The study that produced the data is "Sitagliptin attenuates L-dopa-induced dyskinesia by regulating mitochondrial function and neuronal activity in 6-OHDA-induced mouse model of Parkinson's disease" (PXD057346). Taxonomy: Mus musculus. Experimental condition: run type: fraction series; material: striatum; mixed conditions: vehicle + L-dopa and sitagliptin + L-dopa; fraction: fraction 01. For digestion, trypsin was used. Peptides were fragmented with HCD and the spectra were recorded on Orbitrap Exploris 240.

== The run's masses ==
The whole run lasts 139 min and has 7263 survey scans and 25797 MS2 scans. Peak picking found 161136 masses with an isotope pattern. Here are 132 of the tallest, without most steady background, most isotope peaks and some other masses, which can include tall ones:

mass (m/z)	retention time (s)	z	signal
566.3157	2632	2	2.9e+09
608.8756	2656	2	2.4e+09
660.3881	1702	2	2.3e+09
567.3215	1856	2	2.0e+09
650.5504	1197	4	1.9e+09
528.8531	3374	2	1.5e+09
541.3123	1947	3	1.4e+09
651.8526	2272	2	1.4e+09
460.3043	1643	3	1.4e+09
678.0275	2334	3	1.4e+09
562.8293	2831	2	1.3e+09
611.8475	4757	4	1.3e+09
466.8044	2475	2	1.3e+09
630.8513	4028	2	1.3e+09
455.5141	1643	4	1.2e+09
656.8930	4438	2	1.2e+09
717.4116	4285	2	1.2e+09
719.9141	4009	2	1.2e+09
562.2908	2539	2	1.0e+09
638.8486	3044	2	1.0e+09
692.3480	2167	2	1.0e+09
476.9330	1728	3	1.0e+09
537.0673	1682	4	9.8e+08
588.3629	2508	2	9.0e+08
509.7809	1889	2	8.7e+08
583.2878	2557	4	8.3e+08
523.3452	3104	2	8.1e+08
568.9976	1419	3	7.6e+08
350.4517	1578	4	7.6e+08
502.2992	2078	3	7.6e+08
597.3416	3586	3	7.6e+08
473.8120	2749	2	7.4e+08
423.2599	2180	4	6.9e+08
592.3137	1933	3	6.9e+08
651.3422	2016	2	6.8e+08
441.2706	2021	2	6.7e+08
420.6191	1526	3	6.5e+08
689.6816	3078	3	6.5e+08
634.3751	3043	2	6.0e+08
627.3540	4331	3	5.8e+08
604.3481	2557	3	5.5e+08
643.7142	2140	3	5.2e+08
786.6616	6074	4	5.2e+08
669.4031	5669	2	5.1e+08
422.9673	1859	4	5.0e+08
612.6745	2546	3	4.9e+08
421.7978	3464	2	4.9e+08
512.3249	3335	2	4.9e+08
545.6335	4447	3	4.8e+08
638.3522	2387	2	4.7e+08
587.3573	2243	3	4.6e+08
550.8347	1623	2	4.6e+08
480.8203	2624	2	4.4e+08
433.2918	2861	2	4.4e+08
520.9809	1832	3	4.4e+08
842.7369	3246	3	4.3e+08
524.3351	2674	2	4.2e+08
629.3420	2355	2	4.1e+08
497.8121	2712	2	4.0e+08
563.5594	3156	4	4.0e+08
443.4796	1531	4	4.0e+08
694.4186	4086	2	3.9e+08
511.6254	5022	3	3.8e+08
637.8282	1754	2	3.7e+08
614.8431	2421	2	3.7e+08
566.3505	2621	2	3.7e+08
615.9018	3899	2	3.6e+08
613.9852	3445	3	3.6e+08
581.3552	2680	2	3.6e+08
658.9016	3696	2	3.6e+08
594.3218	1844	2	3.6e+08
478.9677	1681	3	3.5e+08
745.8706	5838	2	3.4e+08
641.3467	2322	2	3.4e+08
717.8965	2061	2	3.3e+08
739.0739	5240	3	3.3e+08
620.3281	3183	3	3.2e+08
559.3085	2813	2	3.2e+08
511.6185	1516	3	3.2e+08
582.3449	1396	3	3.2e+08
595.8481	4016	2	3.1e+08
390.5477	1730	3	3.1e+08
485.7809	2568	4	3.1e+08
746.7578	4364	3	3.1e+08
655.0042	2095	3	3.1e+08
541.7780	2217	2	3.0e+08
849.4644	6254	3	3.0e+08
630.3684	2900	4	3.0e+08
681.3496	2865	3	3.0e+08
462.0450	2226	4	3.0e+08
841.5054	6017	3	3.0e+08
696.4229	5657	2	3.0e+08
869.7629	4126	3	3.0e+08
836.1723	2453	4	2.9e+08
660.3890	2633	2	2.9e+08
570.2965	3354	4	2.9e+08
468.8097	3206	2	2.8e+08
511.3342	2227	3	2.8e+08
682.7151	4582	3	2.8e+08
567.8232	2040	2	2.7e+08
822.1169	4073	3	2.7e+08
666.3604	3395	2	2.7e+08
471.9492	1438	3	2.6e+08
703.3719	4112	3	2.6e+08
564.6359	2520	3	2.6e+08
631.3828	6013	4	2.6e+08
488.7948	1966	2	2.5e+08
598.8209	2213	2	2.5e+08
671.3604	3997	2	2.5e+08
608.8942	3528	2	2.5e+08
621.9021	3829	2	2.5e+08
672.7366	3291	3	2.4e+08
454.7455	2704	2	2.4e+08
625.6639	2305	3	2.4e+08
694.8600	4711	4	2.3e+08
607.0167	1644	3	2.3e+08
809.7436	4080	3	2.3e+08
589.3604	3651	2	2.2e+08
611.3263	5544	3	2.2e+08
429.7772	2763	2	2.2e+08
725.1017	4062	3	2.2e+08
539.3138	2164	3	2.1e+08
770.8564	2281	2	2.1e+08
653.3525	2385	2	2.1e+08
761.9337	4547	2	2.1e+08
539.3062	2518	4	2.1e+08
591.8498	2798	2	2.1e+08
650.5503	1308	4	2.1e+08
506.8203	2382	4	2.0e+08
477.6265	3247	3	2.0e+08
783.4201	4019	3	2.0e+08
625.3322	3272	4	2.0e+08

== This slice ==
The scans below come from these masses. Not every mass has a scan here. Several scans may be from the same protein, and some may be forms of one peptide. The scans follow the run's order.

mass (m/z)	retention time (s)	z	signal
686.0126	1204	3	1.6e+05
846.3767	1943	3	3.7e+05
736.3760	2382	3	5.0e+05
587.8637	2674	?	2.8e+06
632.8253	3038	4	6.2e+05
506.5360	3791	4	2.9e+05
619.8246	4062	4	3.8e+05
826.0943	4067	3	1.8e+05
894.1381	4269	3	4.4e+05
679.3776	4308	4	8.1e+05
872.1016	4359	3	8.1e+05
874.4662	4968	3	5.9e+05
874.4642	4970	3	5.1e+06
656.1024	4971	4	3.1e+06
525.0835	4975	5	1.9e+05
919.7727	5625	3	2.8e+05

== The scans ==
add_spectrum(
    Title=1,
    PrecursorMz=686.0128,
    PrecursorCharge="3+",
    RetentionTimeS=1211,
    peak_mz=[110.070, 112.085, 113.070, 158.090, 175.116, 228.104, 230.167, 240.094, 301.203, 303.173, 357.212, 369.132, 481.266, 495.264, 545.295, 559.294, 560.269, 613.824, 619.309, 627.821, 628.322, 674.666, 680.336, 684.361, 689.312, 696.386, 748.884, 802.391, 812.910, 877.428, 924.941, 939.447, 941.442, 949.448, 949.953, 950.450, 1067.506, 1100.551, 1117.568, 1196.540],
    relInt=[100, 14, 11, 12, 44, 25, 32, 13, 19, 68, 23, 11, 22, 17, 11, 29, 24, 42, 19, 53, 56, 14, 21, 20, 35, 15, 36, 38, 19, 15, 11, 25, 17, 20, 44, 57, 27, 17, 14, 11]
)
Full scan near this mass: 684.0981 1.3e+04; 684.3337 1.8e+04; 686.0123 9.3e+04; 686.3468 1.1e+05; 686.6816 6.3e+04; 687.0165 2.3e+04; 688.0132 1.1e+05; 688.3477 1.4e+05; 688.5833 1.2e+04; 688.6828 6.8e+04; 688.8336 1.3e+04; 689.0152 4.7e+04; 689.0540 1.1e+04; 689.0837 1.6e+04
Top candidate: [TMT6plex]-AQQRFEQHLEQEQR - secure
From: Centrosomal protein of 131 kDa (Cep131, Q62036)
Assignments:
110.070  Imm-H
112.085  Imm-R-NH3
158.090  y1-NH3
175.116  y1
230.167  tag ion
301.203  b1
303.173  y2
357.212  b4^2
495.264  b6^2
559.294  b7^2
560.269  y4
619.309  b8-NH3^2
627.821  b8^2
628.322  b8^2 iso1
680.336  prec-NH3^3
684.361  b9^2
689.312  y5
696.386  b4-NH3
748.884  b10^2
802.391  y6
812.910  b11^2
877.428  b12^2
939.447  y7
1067.506  y8
1100.551  b7-NH3
1117.568  b7
1196.540  y9

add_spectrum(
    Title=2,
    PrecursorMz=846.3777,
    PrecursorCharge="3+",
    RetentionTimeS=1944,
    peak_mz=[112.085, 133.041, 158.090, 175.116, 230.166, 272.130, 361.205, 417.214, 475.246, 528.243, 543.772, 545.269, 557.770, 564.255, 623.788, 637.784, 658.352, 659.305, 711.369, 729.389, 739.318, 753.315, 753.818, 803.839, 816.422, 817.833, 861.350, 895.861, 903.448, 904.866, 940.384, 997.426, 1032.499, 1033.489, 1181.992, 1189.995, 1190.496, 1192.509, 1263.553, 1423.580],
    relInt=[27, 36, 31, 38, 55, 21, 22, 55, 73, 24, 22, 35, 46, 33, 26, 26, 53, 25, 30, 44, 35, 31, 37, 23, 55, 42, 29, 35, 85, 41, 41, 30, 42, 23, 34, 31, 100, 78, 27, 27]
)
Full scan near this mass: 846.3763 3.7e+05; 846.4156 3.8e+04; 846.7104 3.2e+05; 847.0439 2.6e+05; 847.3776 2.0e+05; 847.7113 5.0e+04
Top candidate: [TMT6plex]-MNPRQEEC[Carbamidomethyl]AC[Carbamidomethyl]ESSALQGAGGR - secure
From: Protrudin (Zfyve27, Q3TXX3)
Assignments:
112.085  Imm-R-NH3
133.041  Imm-C(cam)
158.090  y1-NH3
175.116  y1
230.166  tag ion
272.130  y3-NH3
361.205  b1
417.214  y5
475.246  b2
528.243  y6-NH3
545.269  y6
557.770  b7^2
637.784  b8^2
658.352  y7
711.369  b4-NH3
729.389  y8
753.315  b10^2
753.818  b10^2 iso1
816.422  y9
817.833  b11^2
861.350  b12^2
895.861  b13-H2O^2
903.448  y10
904.866  b13^2
940.384  b14^2
1032.499  y11
1181.992  b20^2
1192.509  y12
1263.553  y13
1423.580  y14

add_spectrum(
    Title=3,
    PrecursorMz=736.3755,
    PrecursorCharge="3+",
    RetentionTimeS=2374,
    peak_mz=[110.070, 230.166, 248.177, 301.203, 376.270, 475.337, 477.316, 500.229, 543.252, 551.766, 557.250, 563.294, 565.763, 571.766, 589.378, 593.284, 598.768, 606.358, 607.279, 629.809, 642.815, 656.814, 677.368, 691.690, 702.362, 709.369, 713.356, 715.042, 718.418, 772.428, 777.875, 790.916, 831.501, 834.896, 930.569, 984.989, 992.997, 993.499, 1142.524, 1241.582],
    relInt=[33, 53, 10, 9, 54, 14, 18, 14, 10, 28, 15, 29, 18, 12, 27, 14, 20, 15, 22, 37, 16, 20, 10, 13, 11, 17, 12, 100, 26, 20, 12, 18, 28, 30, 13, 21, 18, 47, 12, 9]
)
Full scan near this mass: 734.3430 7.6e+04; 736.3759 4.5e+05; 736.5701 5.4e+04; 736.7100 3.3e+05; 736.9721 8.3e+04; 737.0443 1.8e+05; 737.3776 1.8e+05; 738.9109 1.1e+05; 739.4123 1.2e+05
Top candidate: [TMT6plex]-AFDRHC[Carbamidomethyl]NM[Oxidation]VLENVK[TMT6plex] - secure
From: Small nuclear ribonucleoprotein Sm D2 (Snrpd2, P62317)
Assignments:
110.070  Imm-H
230.166  tag ion
301.203  b1
376.270  y1
475.337  y2
500.229  b6-NH3^2
557.250  b7-NH3^2
563.294  b3
565.763  b7^2
589.378  y3
702.362  b4-NH3
715.042  prec-CH4SO^3
718.418  y4
831.501  y5
930.569  y6

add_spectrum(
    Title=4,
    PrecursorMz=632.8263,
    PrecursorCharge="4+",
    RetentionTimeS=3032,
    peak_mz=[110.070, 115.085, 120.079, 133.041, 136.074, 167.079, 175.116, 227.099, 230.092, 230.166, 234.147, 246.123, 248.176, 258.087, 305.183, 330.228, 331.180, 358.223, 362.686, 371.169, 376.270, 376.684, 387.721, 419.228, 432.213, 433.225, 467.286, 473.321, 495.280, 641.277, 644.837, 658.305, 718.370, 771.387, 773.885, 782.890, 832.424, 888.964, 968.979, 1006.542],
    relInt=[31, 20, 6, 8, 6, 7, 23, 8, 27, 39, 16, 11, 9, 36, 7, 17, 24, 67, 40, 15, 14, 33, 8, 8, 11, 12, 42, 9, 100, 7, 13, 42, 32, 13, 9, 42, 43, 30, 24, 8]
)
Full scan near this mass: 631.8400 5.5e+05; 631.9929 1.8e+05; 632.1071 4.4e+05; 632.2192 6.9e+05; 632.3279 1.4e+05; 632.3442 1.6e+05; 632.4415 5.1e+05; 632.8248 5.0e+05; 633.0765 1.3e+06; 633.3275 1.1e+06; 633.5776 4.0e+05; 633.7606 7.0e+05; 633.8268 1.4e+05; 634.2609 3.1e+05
Top candidate: [TMT6plex]-QHPC[Carbamidomethyl]LVEFC[Carbamidomethyl]K[TMT6plex]LPEQER - secure
From: Ryanodine receptor 2 (Ryr2, E9Q401)
Assignments:
110.070  Imm-H
120.079  Imm-F
133.041  Imm-C(cam)
175.116  y1
227.099  int. PE
230.092  int. PC[Carbamidomethyl]-CO
230.166  tag ion
258.087  int. PC[Carbamidomethyl]
330.228  a1
358.223  b1
371.169  int. PC[Carbamidomethyl]L
376.684  b4^2
432.213  y3
433.225  b5^2
467.286  a2
495.280  b2
641.277  y5-NH3
644.837  y8^2
658.305  y5
718.370  y9^2
771.387  y6
773.885  y10-H2O^2
782.890  y10^2
832.424  y11^2
888.964  y12^2
968.979  y13^2

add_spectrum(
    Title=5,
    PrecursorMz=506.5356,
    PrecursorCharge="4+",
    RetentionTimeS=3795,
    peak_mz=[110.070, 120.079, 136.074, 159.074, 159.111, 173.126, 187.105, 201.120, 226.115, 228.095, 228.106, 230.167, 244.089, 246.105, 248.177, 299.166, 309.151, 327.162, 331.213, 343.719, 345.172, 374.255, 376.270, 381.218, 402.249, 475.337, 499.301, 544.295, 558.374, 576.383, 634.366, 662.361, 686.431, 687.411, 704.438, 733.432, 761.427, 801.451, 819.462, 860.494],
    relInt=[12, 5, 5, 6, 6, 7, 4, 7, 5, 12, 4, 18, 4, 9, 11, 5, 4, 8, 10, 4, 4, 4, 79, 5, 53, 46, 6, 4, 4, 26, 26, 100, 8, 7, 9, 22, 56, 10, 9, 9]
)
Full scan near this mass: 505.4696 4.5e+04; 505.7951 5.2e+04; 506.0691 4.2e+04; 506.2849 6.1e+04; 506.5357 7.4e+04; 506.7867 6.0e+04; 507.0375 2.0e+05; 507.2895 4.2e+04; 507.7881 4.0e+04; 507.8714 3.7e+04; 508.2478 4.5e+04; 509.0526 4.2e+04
Top candidate: [TMT6plex]-TAPYVVTGSVDQTVK[TMT6plex] - secure
From: Platelet-activating factor acetylhydrolase IB subunit beta (Pafah1b1, P63005)
Assignments:
136.074  Imm-Y
159.074  int. TG
159.111  int. SV-CO
173.126  int. VT-CO
187.105  int. SV
201.120  int. VT
228.095  int. TGS-H2O
230.167  tag ion
244.089  int. DQ
246.105  int. TGS
331.213  b1
343.719  y4-H2O^2
345.172  int. VTGS
374.255  a2
376.270  y1
402.249  b2
475.337  y2
499.301  b3
558.374  y3-H2O
576.383  y3
634.366  a4
662.361  b4
686.431  y4-H2O
687.411  y4-NH3
704.438  y4
733.432  a5
761.427  b5
801.451  y5-H2O
819.462  y5
860.494  b6

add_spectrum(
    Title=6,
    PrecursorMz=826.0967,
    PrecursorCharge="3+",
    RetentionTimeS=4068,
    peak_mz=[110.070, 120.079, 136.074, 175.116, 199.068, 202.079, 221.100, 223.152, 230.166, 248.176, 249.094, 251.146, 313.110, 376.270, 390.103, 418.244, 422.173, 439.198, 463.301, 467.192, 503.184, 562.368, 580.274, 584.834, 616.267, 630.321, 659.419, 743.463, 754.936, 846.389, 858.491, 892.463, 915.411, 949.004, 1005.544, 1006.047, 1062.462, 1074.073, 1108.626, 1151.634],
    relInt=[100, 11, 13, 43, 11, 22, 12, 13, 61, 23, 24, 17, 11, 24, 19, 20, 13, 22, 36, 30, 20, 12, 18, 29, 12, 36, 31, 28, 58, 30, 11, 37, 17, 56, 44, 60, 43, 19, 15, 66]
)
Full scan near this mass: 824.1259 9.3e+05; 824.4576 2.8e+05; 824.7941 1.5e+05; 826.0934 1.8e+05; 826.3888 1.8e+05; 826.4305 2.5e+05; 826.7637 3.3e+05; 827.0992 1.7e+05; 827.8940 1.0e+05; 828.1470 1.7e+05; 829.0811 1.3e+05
Top candidate: SNQHLIC[Carbamidomethyl]DNLLPGRDLLLQTR - secure
From: Ryanodine receptor 2 (Ryr2, E9Q401)
Assignments:
110.070  Imm-H
175.116  y1
202.079  b2
223.152  int. HL-CO
251.146  int. HL
313.110  b3-NH3
390.103  int. C[Carbamidomethyl]DN
439.198  a4
467.192  b4
503.184  int. IC[Carbamidomethyl]DN
580.274  b5
584.834  y10^2
743.463  y6
754.936  y13^2
858.491  y7
892.463  y15^2
949.004  y16^2
1005.544  y17^2
1006.047  y17^2 iso1
1074.073  y18^2
1151.634  y10-NH3

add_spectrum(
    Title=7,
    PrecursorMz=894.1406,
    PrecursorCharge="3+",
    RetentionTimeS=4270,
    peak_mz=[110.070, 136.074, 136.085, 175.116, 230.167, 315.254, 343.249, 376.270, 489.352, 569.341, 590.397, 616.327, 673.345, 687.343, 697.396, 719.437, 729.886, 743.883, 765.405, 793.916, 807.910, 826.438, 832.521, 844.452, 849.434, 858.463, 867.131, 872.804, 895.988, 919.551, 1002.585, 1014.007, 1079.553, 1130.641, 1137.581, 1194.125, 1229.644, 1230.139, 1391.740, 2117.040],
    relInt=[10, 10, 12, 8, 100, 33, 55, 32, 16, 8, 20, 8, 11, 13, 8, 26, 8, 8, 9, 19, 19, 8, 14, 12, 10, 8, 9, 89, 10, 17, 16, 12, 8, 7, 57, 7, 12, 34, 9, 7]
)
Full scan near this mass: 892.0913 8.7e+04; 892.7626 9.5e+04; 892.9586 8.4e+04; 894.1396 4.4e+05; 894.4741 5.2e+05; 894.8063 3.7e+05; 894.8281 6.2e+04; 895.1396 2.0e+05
Top candidate: [TMT6plex]-LPEQERNYNLQM[Oxidation]SLETLK[TMT6plex] - secure
From: Ryanodine receptor 2 (Ryr2, E9Q401)
Assignments:
136.074  Imm-Y
230.167  tag ion
315.254  a1
343.249  b1
376.270  y1
489.352  y2
569.341  b3
590.397  y3
687.343  b9^2
697.396  b4
719.437  y4
743.883  b10^2
807.910  b11^2
826.438  b5
832.521  y5
872.804  prec-CH4SO^3
919.551  y6
1002.585  y7-CH4SO
1079.553  b7-NH3
1130.641  y8-CH4SO

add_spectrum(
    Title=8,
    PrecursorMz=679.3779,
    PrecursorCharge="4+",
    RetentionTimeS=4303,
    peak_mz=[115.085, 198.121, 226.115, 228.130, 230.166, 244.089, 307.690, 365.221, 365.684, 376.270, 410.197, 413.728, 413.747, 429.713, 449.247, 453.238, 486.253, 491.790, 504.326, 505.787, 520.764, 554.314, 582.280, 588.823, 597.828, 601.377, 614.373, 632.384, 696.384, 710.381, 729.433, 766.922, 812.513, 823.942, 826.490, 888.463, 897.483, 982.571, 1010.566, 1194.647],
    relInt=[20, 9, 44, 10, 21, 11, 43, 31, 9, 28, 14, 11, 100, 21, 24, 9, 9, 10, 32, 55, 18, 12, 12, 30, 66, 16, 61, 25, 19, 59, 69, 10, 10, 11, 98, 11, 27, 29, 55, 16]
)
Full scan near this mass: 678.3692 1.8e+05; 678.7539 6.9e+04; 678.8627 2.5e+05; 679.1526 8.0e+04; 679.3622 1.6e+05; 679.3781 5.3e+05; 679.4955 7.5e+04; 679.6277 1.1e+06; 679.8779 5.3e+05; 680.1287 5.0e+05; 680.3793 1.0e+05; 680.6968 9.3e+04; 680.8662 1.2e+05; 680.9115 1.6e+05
Top candidate: [TMT6plex]-RLDPDAIPSPQLNELPPQQK[TMT6plex] - secure
From: MKIAA0079 protein (Sec24c, Q80U83)
Assignments:
198.121  int. PQ-CO
226.115  int. PQ
228.130  int. LN
230.166  tag ion
244.089  int. NE
307.690  b3^2
365.221  y4^2
376.270  y1
410.197  int. PSPQ
413.728  b5^2
413.747  y5^2
449.247  b6^2
453.238  int. PQLN
504.326  y2
505.787  b7^2
554.314  b8^2
582.280  int. PQLNE
588.823  b9-H2O^2
597.828  b9^2
614.373  b3
632.384  y3
710.381  b11^2
729.433  y4
766.922  b12^2
823.942  b13^2
826.490  y5
888.463  b14^2
897.483  b6
982.571  a7
1010.566  b7
1194.647  b9

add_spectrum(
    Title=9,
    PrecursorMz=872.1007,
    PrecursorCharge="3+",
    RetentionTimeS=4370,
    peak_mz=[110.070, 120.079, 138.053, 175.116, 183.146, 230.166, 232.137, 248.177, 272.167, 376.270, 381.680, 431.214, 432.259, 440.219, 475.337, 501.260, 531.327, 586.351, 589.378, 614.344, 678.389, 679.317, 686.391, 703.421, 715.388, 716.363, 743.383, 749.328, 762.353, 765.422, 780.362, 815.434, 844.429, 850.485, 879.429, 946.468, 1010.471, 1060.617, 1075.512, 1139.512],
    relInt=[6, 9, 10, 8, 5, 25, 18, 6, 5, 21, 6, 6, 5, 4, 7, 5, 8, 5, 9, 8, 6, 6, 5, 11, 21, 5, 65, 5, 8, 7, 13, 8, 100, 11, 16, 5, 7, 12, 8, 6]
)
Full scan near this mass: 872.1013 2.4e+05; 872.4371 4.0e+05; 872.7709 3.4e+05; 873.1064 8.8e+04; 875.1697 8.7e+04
Top candidate: [TMT6plex]-QSSM[Oxidation]TVMEAQESPLFNNVK[TMT6plex] - secure
From: Vacuolar protein-sorting-associated protein 25 (Vps25, Q9CQ80)
Assignments:
120.079  Imm-F
230.166  tag ion
376.270  y1
475.337  y2
589.378  y3
679.317  b4
686.391  y4-NH3
703.421  y4
716.363  b5-CH4SO
762.353  b5-H2O
780.362  b5
815.434  b6-CH4SO
850.485  y5
879.429  b6
946.468  b7-CH4SO
1010.471  b7
1060.617  y7
1075.512  b8-CH4SO
1139.512  b8

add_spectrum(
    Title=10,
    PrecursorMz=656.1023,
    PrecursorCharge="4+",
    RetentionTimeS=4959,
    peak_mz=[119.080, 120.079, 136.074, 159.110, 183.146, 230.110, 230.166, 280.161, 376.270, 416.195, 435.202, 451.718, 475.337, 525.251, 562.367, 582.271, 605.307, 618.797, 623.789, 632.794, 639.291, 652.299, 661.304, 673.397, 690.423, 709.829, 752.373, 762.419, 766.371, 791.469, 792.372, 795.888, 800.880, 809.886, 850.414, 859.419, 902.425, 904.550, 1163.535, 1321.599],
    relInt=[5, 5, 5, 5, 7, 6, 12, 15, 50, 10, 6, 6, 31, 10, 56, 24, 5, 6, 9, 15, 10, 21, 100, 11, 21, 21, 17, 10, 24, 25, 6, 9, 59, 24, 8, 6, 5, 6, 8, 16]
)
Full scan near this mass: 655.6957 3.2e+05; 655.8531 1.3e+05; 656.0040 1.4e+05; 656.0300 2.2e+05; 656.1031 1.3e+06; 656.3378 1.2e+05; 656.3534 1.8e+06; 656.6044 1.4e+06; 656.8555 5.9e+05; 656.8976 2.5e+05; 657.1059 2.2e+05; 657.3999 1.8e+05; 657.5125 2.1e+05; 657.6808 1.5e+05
Top candidate: [TMT6plex]-REEEEFNTGPLSVLTQSVK[TMT6plex] - secure
From: Small nuclear ribonucleoprotein Sm D2 (Snrpd2, P62317)
Assignments:
120.079  Imm-F
230.110  int. TQ
230.166  tag ion
376.270  y1
451.718  b5^2
475.337  y2
525.251  b6^2
562.367  y3
582.271  b7^2
623.789  b8-H2O^2
632.794  b8^2
652.299  b9-H2O^2
661.304  b9^2
673.397  y4-NH3
690.423  y4
709.829  b10^2
766.371  b11^2
791.469  y5
800.880  b12-H2O^2
809.886  b12^2
850.414  b13-H2O^2
859.419  b13^2
902.425  b5
904.550  y6
1163.535  b7
1321.599  b9

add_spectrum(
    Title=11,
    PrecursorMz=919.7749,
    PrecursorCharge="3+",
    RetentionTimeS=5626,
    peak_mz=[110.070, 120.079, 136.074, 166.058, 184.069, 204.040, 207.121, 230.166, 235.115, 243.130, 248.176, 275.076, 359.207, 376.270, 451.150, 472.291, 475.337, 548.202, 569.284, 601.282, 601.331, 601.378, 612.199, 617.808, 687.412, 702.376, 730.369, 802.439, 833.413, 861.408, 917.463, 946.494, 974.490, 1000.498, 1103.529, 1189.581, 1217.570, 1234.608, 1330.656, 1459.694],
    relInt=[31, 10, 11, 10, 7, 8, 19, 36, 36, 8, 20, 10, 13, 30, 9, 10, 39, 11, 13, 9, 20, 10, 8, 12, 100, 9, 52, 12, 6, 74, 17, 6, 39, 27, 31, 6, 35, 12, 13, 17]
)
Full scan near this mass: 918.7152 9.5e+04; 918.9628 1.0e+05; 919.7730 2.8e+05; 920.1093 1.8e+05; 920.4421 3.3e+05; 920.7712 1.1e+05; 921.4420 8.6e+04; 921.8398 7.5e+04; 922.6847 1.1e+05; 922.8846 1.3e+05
Top candidate: [TMT6plex]-ELEEMIENLEPHM[Oxidation]DDPDVK[TMT6plex] - secure
From: Serine/threonine-protein phosphatase 4 regulatory subunit 1 (Ppp4r1, Q8K2V1)
Assignments:
110.070  Imm-H
207.121  int. PH-CO
230.166  tag ion
235.115  int. PH
243.130  int. LE
359.207  b1
376.270  y1
472.291  b2
475.337  y2
569.284  y8-CH4SO^2
601.282  y8^2
601.331  b3
612.199  int. PHM[Oxidation]DD
687.412  y4
702.376  a4
730.369  b4
802.439  y5
833.413  a5
861.408  b5
917.463  y6
946.494  a6
974.490  b6
1000.498  y7-CH4SO
1103.529  b7
1189.581  a8
1217.570  b8
1234.608  y9-CH4SO
1330.656  b9
1459.694  b10

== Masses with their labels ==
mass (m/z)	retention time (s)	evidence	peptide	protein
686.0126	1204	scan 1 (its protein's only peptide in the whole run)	[TMT6plex]-AQQRFEQHLEQEQR	Cep131 (rests on one peptide)
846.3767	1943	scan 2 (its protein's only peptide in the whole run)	[TMT6plex]-MNPRQEEC[Carbamidomethyl]AC[Carbamidomethyl]ESSALQGAGGR	Zfyve27 (rests on one peptide)
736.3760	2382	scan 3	[TMT6plex]-AFDRHC[Carbamidomethyl]NM[Oxidation]VLENVK[TMT6plex]	Snrpd2
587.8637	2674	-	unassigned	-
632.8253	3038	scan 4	[TMT6plex]-QHPC[Carbamidomethyl]LVEFC[Carbamidomethyl]K[TMT6plex]LPEQER	Ryr2
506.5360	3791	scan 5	[TMT6plex]-TAPYVVTGSVDQTVK[TMT6plex]	Pafah1b1
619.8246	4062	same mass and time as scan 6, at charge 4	SNQHLIC[Carbamidomethyl]DNLLPGRDLLLQTR	Ryr2
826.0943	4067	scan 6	SNQHLIC[Carbamidomethyl]DNLLPGRDLLLQTR	Ryr2
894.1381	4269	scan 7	[TMT6plex]-LPEQERNYNLQM[Oxidation]SLETLK[TMT6plex]	Ryr2
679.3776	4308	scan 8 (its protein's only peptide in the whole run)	[TMT6plex]-RLDPDAIPSPQLNELPPQQK[TMT6plex]	Sec24c (rests on one peptide)
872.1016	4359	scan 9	[TMT6plex]-QSSM[Oxidation]TVMEAQESPLFNNVK[TMT6plex]	Vps25
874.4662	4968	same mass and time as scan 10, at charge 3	[TMT6plex]-REEEEFNTGPLSVLTQSVK[TMT6plex]	Snrpd2
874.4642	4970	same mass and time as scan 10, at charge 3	[TMT6plex]-REEEEFNTGPLSVLTQSVK[TMT6plex]	Snrpd2
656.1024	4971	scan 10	[TMT6plex]-REEEEFNTGPLSVLTQSVK[TMT6plex]	Snrpd2
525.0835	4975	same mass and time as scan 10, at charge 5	[TMT6plex]-REEEEFNTGPLSVLTQSVK[TMT6plex]	Snrpd2
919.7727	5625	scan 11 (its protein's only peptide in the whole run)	[TMT6plex]-ELEEMIENLEPHM[Oxidation]DDPDVK[TMT6plex]	Ppp4r1 (rests on one peptide)

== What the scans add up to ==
- Scans 3 and 10: 2 peptides of Small nuclear ribonucleoprotein Sm D2 (Snrpd2, P62317). These scans cover residues 19-37 and 58-71 of its 118 residues.
- Scans 4, 6 and 7: 3 peptides of Ryanodine receptor 2 (Ryr2, E9Q401). These scans cover residues 627-647 and 914-941 of its 4966 residues.